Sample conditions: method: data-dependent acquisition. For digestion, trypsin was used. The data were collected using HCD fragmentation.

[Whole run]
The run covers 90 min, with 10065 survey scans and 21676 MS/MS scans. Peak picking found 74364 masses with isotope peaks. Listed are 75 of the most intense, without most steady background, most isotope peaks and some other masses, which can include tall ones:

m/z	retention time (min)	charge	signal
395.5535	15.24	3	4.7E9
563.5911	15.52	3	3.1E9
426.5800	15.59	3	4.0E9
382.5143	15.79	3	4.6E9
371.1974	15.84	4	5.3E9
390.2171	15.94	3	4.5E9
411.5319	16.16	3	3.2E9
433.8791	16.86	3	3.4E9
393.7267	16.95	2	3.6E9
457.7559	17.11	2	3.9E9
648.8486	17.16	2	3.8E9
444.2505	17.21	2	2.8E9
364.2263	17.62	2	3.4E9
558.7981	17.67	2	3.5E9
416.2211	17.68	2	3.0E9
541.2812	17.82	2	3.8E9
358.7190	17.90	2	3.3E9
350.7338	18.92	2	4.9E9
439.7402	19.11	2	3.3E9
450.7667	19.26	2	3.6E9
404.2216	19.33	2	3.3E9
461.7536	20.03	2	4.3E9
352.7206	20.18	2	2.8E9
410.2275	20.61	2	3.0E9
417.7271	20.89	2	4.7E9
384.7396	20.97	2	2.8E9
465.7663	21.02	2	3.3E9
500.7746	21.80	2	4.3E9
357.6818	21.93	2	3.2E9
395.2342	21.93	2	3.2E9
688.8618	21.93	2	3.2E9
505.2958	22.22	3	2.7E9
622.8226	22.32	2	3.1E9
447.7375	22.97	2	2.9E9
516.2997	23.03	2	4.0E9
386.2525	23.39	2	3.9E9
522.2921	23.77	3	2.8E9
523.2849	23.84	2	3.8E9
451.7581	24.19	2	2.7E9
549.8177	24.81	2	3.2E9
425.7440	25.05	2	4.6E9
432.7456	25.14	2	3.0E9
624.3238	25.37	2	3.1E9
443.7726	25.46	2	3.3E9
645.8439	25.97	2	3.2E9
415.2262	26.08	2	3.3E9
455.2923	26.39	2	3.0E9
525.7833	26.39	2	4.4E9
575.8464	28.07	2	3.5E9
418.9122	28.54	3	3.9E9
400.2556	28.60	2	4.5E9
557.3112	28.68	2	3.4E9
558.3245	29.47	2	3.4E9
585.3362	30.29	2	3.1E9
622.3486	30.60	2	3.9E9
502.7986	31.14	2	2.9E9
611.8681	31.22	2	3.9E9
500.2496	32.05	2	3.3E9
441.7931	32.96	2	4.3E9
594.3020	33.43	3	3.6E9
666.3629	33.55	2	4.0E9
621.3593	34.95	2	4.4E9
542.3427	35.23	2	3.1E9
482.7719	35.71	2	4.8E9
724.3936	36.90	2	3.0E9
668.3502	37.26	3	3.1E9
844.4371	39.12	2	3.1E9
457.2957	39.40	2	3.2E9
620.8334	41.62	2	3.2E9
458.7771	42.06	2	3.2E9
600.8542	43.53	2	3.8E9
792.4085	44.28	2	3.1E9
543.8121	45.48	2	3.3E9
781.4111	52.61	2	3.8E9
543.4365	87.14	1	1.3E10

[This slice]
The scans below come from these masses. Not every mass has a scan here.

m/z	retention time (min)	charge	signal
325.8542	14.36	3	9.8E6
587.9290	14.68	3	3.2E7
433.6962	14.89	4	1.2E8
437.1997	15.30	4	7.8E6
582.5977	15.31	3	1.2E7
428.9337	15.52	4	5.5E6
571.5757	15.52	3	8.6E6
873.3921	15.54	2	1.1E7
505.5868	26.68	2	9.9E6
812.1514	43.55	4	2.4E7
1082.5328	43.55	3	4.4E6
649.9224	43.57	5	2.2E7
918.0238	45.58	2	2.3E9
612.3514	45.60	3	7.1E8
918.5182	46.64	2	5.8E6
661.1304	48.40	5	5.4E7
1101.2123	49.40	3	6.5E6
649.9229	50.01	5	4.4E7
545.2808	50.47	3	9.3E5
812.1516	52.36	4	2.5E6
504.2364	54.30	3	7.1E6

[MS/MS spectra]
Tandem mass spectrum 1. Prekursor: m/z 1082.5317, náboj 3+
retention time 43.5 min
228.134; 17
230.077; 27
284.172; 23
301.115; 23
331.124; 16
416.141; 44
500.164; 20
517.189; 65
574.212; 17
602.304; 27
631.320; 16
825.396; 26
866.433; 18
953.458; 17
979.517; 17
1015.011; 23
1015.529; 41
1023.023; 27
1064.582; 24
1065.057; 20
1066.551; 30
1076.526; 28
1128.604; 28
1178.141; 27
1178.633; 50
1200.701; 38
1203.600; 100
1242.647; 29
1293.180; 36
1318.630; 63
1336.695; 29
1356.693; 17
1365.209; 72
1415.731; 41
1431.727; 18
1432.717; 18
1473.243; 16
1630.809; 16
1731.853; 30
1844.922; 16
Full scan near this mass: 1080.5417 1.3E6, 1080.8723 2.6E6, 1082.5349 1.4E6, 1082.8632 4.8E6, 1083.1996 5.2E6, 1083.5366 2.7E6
Peak labels: {"y2+ +HK": 284.172, "y5+ +FAE": 631.320, "y7+ +GH": 825.396, "y8+ +Q": 953.458, "y9+ +L": 1066.551, "y10+ +H": 1203.600, "y10++": 602.304, "y11+ +N[Deamidated]": 1318.630, "y12+ +I": 1431.727, "y14+ +AQ": 1630.809, "y15+ +T": 1731.853, "y15++": 866.433, "y17++ +LL": 979.517, "y20++ +QVA": 1128.604, "y21++ +V": 1178.141, "y22++ +E": 1242.647, "y23++ +T": 1293.180, "y24++ +S": 1336.695, "y25++ +G": 1365.209, "y26++ +T": 1415.731, "y27++ +D": 1473.243, "b3+ +DAN": 301.115, "b4+ +D": 416.141, "b5+ +T": 517.189, "b6+ +G": 574.212, "y25-NH3++": 1356.693, "b5-NH3+": 500.164, "precursor-H2O+++": 1076.526, "int. VQ": 228.134, "int. ND": 230.077, "int. NDT": 331.124, "y21++ iso1": 1178.633}
Proposed peptide: DANDTGSTEVQVALLTAQIN[Deamidated]HLQGHFAEHK 0.98

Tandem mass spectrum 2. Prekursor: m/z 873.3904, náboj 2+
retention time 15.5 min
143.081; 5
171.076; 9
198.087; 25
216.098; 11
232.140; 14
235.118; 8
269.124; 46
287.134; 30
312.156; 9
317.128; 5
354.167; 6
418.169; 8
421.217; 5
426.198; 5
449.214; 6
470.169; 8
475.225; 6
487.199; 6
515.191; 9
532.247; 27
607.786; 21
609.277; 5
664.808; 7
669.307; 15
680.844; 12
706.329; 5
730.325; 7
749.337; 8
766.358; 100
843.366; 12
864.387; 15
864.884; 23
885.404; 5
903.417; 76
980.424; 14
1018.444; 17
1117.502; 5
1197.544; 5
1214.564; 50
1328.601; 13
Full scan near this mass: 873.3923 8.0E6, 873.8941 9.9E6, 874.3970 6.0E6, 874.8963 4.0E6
Peak labels: {"y2+ +GR": 232.140, "y5+ +GGE": 475.225, "y6+ +G": 532.247, "y7+ +H": 669.307, "y8+ +P": 766.358, "y9+ +H": 903.417, "y10+ +D": 1018.444, "y11+ +V": 1117.502, "y12+ +P": 1214.564, "y12++": 607.786, "y13++ +N": 664.808, "y14++ +M": 730.325, "b2+ +[Carbamidomethyl]-GT": 216.098, "b3+ +A": 287.134, "b8+": 843.366, "b9+ +H": 980.424, "y8-NH3+": 749.337, "y9-H2O+": 885.404, "y12-NH3+": 1197.544, "b2-H2O+": 198.087, "b3-H2O+": 269.124, "b5-NH3+": 515.191, "precursor-H2O++": 864.387, "precursor-NH3++": 864.884, "int. HP": 235.118, "int. PVD": 312.156, "int. AMN": 317.128, "int. NPVD": 426.198, "int. PVDH": 449.214}
Proposed peptide: [Carbamidomethyl]-GTAMNPVDHPHGGGEGR 0.65

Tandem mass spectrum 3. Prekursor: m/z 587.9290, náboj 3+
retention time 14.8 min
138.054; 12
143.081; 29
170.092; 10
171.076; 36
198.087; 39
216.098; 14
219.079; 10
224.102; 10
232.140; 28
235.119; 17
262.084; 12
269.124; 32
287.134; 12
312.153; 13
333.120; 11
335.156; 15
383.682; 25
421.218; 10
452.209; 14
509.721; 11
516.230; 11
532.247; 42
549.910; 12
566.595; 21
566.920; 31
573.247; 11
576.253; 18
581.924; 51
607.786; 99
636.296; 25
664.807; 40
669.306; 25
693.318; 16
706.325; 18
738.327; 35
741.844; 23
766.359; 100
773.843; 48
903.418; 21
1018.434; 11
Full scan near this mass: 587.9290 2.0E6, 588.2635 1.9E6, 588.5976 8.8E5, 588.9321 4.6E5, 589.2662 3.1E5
Peak labels: {"y2+ +GR": 232.140, "y6+": 532.247, "y7+ +H": 669.306, "y7++": 335.156, "y8+ +P": 766.359, "y8++": 383.682, "y9+ +H": 903.418, "y9++": 452.209, "y10+ +D": 1018.434, "y10++": 509.721, "y12++ +PV": 607.786, "y13++ +N": 664.807, "y14++ +M[Oxidation]": 738.327, "y15++ +A": 773.843, "y15+++": 516.230, "y16+++ +T": 549.910, "b2+ +[Carbamidomethyl]-GT": 216.098, "b3+ +A": 287.134, "y14-CH4SO++": 706.325, "y15-CH4SO++": 741.844, "b2-H2O+": 198.087, "b3-H2O+": 269.124, "precursor-CH4SO+++": 566.595, "precursor-H2O+++": 581.924, "int. AM[Oxidation]": 219.079, "int. HP": 235.119, "int. M[Oxidation]N": 262.084, "int. PVD": 312.153, "int. AM[Oxidation]N": 333.120}
Proposed peptide: [Carbamidomethyl]-GTAM[Oxidation]NPVDHPHGGGEGR 0.70

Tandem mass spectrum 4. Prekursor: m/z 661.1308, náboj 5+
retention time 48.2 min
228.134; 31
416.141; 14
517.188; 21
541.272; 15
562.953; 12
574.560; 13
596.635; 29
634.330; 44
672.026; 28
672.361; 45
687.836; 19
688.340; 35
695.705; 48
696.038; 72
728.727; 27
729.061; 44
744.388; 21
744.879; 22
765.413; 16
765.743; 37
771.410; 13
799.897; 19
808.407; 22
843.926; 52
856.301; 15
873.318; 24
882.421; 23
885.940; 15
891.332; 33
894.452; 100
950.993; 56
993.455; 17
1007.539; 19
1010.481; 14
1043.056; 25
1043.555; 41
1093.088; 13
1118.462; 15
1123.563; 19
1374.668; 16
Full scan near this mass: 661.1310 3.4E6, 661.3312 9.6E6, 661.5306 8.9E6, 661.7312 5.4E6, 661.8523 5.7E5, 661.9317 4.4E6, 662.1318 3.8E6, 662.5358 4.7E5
Compared with scan 1, the neutral mass is about 56.04 Da heavier. Shared peaks include scan 1's b4+ and b5+. Shifted by that mass, divided by the ion's charge: scan 1's y11+ to 1374.668, y15++ to 894.452, y17++ to 1007.539.
Peak labels: {"y4+": 541.272, "y5+ +F": 688.340, "y7+ +GH": 882.421, "y8+ +Q": 1010.481, "y9+ +L": 1123.563, "y11+ +NH": 1374.668, "y11++": 687.836, "y13++ +QI": 808.407, "y14++ +A": 843.926, "y14+++": 562.953, "y15++ +T": 894.452, "y15+++": 596.635, "y16++ +L": 950.993, "y16+++": 634.330, "y17++ +L": 1007.539, "y17+++": 672.026, "y18++ +A": 1043.056, "y18+++": 695.705, "y19+++ +V": 728.727, "y20+++ +Q": 771.410, "b4+": 416.141, "b5+ +T": 517.188, "b9+": 891.332, "b11+ +VQ": 1118.462, "y8-NH3+": 993.455, "y13-NH3++": 799.897, "y15-NH3++": 885.940, "b9-H2O+": 873.318, "int. VQ": 228.134, "y17+++ iso1": 672.361, "y18+++ iso1": 696.038, "y19+++ iso1": 729.061, "y18++ iso1": 1043.555}
Proposed peptide: DANDTGSTEVQVALLTAQINHLQGHFAEH[Carbamidomethyl]K 0.50; else DANDTGSTEVQVALLTAQINHLQGHFAE[Carbamidomethyl]HK 0.20

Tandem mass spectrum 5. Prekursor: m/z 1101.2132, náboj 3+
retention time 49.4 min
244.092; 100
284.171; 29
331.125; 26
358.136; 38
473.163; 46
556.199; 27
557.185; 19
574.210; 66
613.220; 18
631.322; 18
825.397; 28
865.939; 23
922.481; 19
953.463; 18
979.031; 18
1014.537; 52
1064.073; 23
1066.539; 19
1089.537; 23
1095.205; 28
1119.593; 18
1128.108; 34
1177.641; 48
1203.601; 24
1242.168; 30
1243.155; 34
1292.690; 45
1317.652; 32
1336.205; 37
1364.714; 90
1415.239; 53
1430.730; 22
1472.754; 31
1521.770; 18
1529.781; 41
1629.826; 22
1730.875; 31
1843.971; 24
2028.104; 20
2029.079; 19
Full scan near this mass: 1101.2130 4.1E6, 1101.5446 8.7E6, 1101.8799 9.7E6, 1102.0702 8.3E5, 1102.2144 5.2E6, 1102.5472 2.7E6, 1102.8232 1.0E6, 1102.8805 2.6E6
Compared with scan 1, the neutral mass is about 56.04 Da heavier. Recurring here: that scan's y2+, y5+, y7+, y8+, y9+ and y10+. Moved by the same mass, divided by the ion's charge: that scan's y24++ to 1364.714 (y25++ here).
Peak labels: {"y2+ +HK": 284.171, "y5+ +FAE": 631.322, "y7+ +GH": 825.397, "y8+ +Q": 953.463, "y9+ +L": 1066.539, "y10+ +H": 1203.601, "y11+ +N": 1317.652, "y12+ +I": 1430.730, "y14+ +AQ": 1629.826, "y15+ +T": 1730.875, "y15++": 865.939, "y16+ +L": 1843.971, "y16++": 922.481, "y17++ +L": 979.031, "y18+ +A": 2028.104, "y18++": 1014.537, "y19++ +V": 1064.073, "y20++ +Q": 1128.108, "y21++ +V": 1177.641, "y22++ +E": 1242.168, "y23++ +T": 1292.690, "y24++ +S": 1336.205, "y25++ +G": 1364.714, "y26++ +T": 1415.239, "y27++ +D": 1472.754, "y28++ +N": 1529.781, "b2+ +[Carbamidomethyl]-DA": 244.092, "b3+ +N": 358.136, "b4+ +D": 473.163, "b5+ +T": 574.210, "y20-NH3++": 1119.593, "b5-H2O+": 556.199, "b5-NH3+": 557.185, "b6-H2O+": 613.220, "precursor-H2O+++": 1095.205, "int. NDT": 331.125}
Proposed peptide: [Carbamidomethyl]-DANDTGSTEVQVALLTAQINHLQGHFAEHK 0.70

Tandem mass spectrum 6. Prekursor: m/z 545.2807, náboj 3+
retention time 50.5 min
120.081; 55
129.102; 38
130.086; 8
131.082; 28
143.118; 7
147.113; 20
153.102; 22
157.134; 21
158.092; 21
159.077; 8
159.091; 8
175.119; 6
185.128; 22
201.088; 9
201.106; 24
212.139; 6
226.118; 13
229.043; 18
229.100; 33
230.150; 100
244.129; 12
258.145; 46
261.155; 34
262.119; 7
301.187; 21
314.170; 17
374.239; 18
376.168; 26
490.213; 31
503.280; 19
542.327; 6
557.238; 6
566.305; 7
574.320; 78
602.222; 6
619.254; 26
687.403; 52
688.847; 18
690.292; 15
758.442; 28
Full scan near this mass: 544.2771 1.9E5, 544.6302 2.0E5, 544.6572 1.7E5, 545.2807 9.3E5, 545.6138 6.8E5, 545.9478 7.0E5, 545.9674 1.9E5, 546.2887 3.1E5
Peak labels: {"y1+ +K": 147.113, "y2+ +N": 261.155, "y2++": 131.082, "y3+ +L": 374.239, "y4+ +E": 503.280, "y5+ +A": 574.320, "y6+ +L": 687.403, "y7+ +A": 758.442, "y12++": 688.847, "b1+ +[Carbamidomethyl]-T": 159.077, "b2+ +V": 258.145, "y1-H2O+": 129.102, "y1-NH3+": 130.086, "y2-NH3+": 244.129, "a2+": 230.150, "int. AL-CO": 157.134, "int. AL": 185.128, "int. EA": 201.088, "int. PM-CO": 201.106, "int. PM": 229.100, "int. FN": 262.119, "int. EAL": 314.170, "int. PMF": 376.168, "int. PMFN": 490.213, "int. PMFNE": 619.254, "int. PMFNEA": 690.292, "immonium F": 120.081}
Proposed peptide: [Carbamidomethyl]-TVPMFNEALAELNK 0.85

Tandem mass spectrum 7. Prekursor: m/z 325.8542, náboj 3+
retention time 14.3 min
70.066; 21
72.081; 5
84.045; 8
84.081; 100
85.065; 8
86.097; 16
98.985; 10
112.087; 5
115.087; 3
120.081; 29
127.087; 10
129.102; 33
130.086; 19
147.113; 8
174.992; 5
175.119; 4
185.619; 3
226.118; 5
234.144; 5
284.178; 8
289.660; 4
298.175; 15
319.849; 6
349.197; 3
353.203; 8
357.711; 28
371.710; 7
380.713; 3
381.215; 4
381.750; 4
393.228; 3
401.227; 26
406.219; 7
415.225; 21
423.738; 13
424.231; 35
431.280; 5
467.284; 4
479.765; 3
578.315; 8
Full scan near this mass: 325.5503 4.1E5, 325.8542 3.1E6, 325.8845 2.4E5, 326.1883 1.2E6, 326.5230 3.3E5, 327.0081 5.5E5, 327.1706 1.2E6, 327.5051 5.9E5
Peak labels: {"y1+ +K": 147.113, "y2+ +S": 234.144, "y3+ +F": 381.215, "b2++ +[Carbamidomethyl]-RR": 185.619, "b3+ +P": 467.284, "b4++ +Q": 298.175, "b5++ +F": 371.710, "b6++ +S": 415.225, "y1-H2O+": 129.102, "y1-NH3+": 130.086, "b2-NH3+": 353.203, "b4-NH3+": 578.315, "b4-NH3++": 289.660, "b6-H2O++": 406.219, "precursor-H2O+++": 319.849, "immonium P": 70.066, "immonium Q-NH3": 84.045, "immonium K-NH3": 84.081, "immonium R-NH3": 112.087, "immonium F": 120.081}
Proposed peptide: [Carbamidomethyl]-RRPQFSK 0.70

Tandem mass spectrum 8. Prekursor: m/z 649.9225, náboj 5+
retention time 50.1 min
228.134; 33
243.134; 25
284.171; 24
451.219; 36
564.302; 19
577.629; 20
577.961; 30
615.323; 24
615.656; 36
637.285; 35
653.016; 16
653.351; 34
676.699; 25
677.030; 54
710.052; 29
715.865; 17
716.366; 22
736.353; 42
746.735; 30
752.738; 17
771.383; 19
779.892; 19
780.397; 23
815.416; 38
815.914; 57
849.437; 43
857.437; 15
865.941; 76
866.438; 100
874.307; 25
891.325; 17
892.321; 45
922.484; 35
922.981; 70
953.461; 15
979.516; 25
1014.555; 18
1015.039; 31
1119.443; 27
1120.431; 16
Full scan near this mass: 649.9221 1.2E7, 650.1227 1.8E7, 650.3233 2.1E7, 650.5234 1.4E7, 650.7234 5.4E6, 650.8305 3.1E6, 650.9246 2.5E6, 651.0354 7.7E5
Peak labels: {"y2+ +HK": 284.171, "y8+": 953.461, "y12++": 715.865, "y13++ +Q": 779.892, "y14++ +A": 815.416, "y15++ +T": 865.941, "y15+++": 577.629, "y16++ +L": 922.484, "y16+++": 615.323, "y17+++ +L": 653.016, "y18++ +A": 1014.555, "y18+++": 676.699, "b9+": 892.321, "b11+ +VQ": 1119.443, "y13-NH3++": 771.383, "y15-NH3++": 857.437, "b9-H2O+": 874.307, "y15+++ iso1": 577.961, "y16+++ iso1": 615.656, "y17+++ iso1": 653.351, "y18+++ iso1": 677.030, "y12++ iso1": 716.366, "y13++ iso1": 780.397, "y14++ iso1": 815.914, "y15++ iso1": 866.438, "y16++ iso1": 922.981}
Proposed peptide: DAN[Deamidated]DTGSTEVQVALLTAQINHLQGHFAEHK 0.65; else DANDTGSTEVQ[Deamidated]VALLTAQINHLQGHFAEHK 0.05

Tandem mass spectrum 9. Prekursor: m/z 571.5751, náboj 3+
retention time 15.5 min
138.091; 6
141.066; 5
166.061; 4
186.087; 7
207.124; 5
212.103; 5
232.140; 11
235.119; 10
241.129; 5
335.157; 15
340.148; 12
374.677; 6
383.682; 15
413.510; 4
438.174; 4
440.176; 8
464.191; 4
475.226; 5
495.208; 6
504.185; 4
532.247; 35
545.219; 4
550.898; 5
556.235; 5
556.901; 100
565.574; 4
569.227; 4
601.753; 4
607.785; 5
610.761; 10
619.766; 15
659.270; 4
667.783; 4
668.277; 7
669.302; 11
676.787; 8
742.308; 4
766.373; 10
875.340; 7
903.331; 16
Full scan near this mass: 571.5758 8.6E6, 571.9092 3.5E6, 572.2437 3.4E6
Peak labels: {"y2+ +GR": 232.140, "y5+ +GGE": 475.226, "y6+ +G": 532.247, "y7+ +H": 669.302, "y7++": 335.157, "y8++ +P": 383.682, "y12++": 619.766, "y13++ +N": 676.787, "y14++ +M": 742.308, "y14+++": 495.208, "y8-H2O++": 374.677, "y12-H2O++": 610.761, "y13-H2O++": 667.783, "y13-NH3++": 668.277, "b2-H2O+": 141.066, "b3-H2O+": 212.103, "precursor-H2O+++": 565.574, "int. HP-CO": 207.124, "int. HP": 235.119}
Proposed peptide: GTAMNPVDHPHGGGEGR + an aluminium ion in place of three protons (+23.958 Da) (site open) 0.90

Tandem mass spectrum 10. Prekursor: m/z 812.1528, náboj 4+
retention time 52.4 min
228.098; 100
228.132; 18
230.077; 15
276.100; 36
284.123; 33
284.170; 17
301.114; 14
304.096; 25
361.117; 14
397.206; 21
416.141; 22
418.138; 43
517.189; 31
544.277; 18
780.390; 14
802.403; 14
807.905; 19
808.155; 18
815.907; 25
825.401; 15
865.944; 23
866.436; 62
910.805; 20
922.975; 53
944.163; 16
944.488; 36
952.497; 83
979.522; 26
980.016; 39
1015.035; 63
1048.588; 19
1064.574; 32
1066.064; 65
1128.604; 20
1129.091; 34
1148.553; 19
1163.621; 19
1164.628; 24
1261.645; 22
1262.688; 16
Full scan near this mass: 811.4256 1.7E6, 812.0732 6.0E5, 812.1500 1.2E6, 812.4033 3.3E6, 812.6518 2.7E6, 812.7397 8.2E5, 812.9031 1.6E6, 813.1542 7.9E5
Peak labels: {"y2+ +HK": 284.170, "y7+": 825.401, "y13++": 780.390, "y14++ +A": 815.907, "y14+++": 544.277, "y15++ +T": 866.436, "y16++ +L": 922.975, "y17++ +L": 979.522, "y18++ +A": 1015.035, "y19++ +V": 1064.574, "y20++ +Q": 1128.604, "y26+++": 944.163, "b3+ +DAN": 301.114, "b4+ +D": 416.141, "b5+ +T": 517.189, "precursor-NH3++++": 807.905, "precursor-NH3++++ iso1": 808.155, "y17++ iso1": 980.016}
Proposed peptide: DANDTGSTEVQVALLTAQIN[Deamidated]HLQGHFAEHK 0.35; else DANDTGSTEVQVALLTAQ[Deamidated]INHLQGHFAEHK 0.25; else DANDTGSTEVQVALLTAQINHLQ[Deamidated]GHFAEHK 0.25

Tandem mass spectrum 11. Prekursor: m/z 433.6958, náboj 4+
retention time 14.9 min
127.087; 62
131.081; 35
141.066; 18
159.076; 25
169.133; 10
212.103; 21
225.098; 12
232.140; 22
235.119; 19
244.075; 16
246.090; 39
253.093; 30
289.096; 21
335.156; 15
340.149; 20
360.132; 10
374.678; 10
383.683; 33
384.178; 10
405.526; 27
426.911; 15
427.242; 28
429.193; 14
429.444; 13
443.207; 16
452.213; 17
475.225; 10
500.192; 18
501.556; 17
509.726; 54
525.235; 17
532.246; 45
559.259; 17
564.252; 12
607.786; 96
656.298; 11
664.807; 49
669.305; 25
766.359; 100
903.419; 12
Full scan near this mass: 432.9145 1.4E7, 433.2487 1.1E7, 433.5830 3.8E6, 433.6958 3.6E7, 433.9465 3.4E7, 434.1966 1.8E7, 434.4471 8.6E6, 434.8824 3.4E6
Peak labels: nothing assigned
Proposed peptide: unknown

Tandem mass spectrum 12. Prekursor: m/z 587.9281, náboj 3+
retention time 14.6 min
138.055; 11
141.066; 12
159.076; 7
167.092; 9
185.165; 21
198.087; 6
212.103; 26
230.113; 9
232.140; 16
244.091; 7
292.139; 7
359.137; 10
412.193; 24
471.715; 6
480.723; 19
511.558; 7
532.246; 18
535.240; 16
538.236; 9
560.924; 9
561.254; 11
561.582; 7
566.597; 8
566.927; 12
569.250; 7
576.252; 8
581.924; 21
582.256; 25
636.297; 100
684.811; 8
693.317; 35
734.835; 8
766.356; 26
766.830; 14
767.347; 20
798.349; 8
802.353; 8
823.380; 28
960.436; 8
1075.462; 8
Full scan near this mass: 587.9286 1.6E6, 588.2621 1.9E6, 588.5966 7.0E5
Against scan 9, the neutral mass is about 49.06 Da heavier. Shared peaks include that scan's y2+ and y6+. Moved by the same mass, divided by the ion's charge: scan 9's y14++ to 766.830, y14+++ to 511.558.
Peak labels: {"y2+ +GR": 232.140, "y6+": 532.246, "y8+ +PH[Carbamidomethyl]": 823.380, "y8++": 412.193, "y9+ +H": 960.436, "y9++": 480.723, "y10+ +D": 1075.462, "y10++": 538.236, "y12++ +PV": 636.297, "y13++ +N": 693.317, "y14++ +M[Oxidation]": 766.830, "y14+++": 511.558, "y15+++ +A": 535.240, "b2+ +GT": 159.076, "b3+ +A": 230.113, "y9-H2O++": 471.715, "y13-NH3++": 684.811, "y14-CH4SO++": 734.835, "b2-H2O+": 141.066, "b3-H2O+": 212.103, "b4-H2O+": 359.137, "precursor-CH4SO+++": 566.597, "precursor-H2O+++": 581.924, "precursor-NH3+++": 582.256, "int. GGE": 244.091, "int. PH[Carbamidomethyl]": 292.139, "precursor-CH4SO+++ iso1": 566.927}
Proposed peptide: GTAM[Oxidation]NPVDHPH[Carbamidomethyl]GGGEGR 0.60; else GTAM[Oxidation]NPVDHPHGGGE[Carbamidomethyl]GR 0.05

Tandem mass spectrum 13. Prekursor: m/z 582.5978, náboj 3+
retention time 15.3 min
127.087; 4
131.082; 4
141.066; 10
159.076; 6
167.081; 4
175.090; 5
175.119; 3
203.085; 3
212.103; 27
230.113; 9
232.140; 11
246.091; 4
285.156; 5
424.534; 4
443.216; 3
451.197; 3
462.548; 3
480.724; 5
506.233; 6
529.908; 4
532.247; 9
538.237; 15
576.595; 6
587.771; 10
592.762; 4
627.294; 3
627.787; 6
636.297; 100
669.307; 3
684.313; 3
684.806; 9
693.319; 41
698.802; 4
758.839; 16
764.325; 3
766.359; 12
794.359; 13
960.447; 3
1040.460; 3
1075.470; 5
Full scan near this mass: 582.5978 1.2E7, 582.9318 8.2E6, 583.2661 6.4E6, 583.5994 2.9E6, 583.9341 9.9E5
Relative to scan 9, the neutral mass is about 33.07 Da heavier. The peaks in common include scan 9's y2+, y6+ and y7+. Moved by the same mass, divided by the ion's charge: that scan's y12++ to 636.297, y13++ to 693.319, y14++ to 758.839.
Peak labels: {"y1+ +R": 175.119, "y2+ +G": 232.140, "y6+": 532.247, "y7+ +H": 669.307, "y8+ +P": 766.359, "y9+ +H[Carbamidomethyl]": 960.447, "y9++": 480.724, "y10+ +D": 1075.470, "y10++": 538.237, "y11++ +V": 587.771, "y12++ +P": 636.297, "y13++ +N": 693.319, "y14++ +M": 758.839, "y15++ +A": 794.359, "y15+++": 529.908, "b2+ +GT": 159.076, "b3+ +A": 230.113, "y12-H2O++": 627.294, "y12-NH3++": 627.787, "y13-H2O++": 684.313, "y13-NH3++": 684.806, "b2-H2O+": 141.066, "b3-H2O+": 212.103, "a2+": 131.082, "precursor-H2O+++": 576.595, "int. AM-CO": 175.090, "int. AM": 203.085, "int. MN": 246.091, "int. PVDH[Carbamidomethyl]": 506.233}
Proposed peptide: GTAMNPVDH[Carbamidomethyl]PHGGGEGR 0.90

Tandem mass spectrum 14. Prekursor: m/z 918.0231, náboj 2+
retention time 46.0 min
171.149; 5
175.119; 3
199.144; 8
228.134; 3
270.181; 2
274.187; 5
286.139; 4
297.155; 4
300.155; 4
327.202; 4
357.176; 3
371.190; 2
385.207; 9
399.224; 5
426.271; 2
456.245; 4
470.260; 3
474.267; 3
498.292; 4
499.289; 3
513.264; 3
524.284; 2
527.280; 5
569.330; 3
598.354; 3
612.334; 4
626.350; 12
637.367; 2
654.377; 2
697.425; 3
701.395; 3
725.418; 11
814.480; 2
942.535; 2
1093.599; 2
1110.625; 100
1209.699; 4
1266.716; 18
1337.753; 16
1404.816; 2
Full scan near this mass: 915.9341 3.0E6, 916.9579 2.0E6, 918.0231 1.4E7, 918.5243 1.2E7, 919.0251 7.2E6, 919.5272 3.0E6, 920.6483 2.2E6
Peak labels: {"y1+ +R": 175.119, "y2+ +V": 274.187, "y4+ +AE": 474.267, "y6+ +NI": 701.395, "y7+ +I": 814.480, "y8+ +Q": 942.535, "y10+ +PA": 1110.625, "y11+ +V": 1209.699, "y12+ +G": 1266.716, "y13+ +A": 1337.753, "b2+ +VV": 199.144, "b3+ +A": 270.181, "b4+ +D": 385.207, "b5+ +I": 498.292, "b6+ +A": 569.330, "b7+ +G": 626.350, "b8+ +V": 725.418, "y10-NH3+": 1093.599, "a2+": 171.149, "a7+": 598.354, "a8+": 697.425, "int. IN": 228.134, "int. VAD": 286.139, "int. PAQ": 297.155, "int. ADI": 300.155, "int. DIAG": 357.176, "int. ADIA": 371.190, "int. VADI": 399.224, "int. PAQIN": 524.284, "int. PAQINI": 637.367}
Proposed peptide: VVADIAGVPAQINIAEVR 0.99

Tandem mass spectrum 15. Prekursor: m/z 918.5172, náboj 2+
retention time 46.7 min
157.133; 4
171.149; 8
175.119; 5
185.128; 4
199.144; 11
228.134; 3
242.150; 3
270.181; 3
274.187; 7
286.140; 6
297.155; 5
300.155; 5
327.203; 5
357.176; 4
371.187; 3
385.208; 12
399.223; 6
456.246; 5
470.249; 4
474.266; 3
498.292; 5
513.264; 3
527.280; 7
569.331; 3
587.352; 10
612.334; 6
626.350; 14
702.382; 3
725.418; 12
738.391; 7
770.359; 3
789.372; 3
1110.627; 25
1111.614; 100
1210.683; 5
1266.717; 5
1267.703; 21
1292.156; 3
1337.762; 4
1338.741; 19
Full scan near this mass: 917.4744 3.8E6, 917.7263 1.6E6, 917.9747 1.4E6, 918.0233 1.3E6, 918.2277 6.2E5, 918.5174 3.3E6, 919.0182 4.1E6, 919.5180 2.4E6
Relative to scan 14, the neutral mass is about 0.99 Da heavier. Recurring here: that scan's b4+, b5+, b6+, b7+, b8+, y1+, y2+ and y4+. Moved by the same mass: that scan's y6+ to 702.382, y10+ to 1111.614, y11+ to 1210.683, y12+ to 1267.703, y13+ to 1338.741.
Peak labels: {"y1+ +R": 175.119, "y2+ +V": 274.187, "y4+ +AE": 474.266, "y5+ +I": 587.352, "y6+ +N[Deamidated]": 702.382, "y10+": 1111.614, "y11+ +V": 1210.683, "y12+ +G": 1267.703, "y13+ +A": 1338.741, "b2+ +VV": 199.144, "b3+ +A": 270.181, "b4+ +D": 385.208, "b5+ +I": 498.292, "b6+ +A": 569.331, "b7+ +G": 626.350, "b8+ +V": 725.418, "a2+": 171.149, "int. IA-CO": 157.133, "int. IA": 185.128, "int. AGV": 228.134, "int. QI": 242.150, "int. VAD": 286.140, "int. PAQ": 297.155, "int. ADI": 300.155, "int. QIN[Deamidated]": 357.176, "int. VADI": 399.223}
Proposed peptide: VVADIAGVPAQIN[Deamidated]IAEVR 0.95

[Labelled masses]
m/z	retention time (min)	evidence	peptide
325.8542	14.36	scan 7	[Carbamidomethyl]-RRPQFSK (uncertain)
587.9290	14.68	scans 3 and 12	[Carbamidomethyl]-GTAM[Oxidation]NPVDHPHGGGEGR (uncertain)
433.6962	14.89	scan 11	not assigned
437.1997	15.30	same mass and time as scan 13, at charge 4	GTAMNPVDH[Carbamidomethyl]PHGGGEGR
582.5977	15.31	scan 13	GTAMNPVDH[Carbamidomethyl]PHGGGEGR
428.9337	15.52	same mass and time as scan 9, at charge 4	GTAMNPVDHPHGGGEGR plus an aluminium ion in place of three protons (+23.958 Da), site not determined
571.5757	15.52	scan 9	GTAMNPVDHPHGGGEGR, carrying an aluminium ion in place of three protons (+23.958 Da) at an undetermined site
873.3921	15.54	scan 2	[Carbamidomethyl]-GTAMNPVDHPHGGGEGR (uncertain)
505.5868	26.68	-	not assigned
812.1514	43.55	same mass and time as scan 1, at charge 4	DANDTGSTEVQVALLTAQIN[Deamidated]HLQGHFAEHK
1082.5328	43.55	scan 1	DANDTGSTEVQVALLTAQIN[Deamidated]HLQGHFAEHK
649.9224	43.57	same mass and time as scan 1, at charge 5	DANDTGSTEVQVALLTAQIN[Deamidated]HLQGHFAEHK
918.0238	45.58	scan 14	VVADIAGVPAQINIAEVR
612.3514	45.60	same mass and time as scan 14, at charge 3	VVADIAGVPAQINIAEVR
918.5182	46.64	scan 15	VVADIAGVPAQIN[Deamidated]IAEVR
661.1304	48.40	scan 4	DANDTGSTEVQVALLTAQINHLQGHFAEH[Carbamidomethyl]K (uncertain)
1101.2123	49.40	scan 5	[Carbamidomethyl]-DANDTGSTEVQVALLTAQINHLQGHFAEHK (uncertain)
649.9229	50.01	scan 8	DAN[Deamidated]DTGSTEVQVALLTAQINHLQGHFAEHK (uncertain)
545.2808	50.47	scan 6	[Carbamidomethyl]-TVPMFNEALAELNK
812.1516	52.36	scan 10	DANDTGSTEVQVALLTAQIN[Deamidated]HLQGHFAEHK (site uncertain)
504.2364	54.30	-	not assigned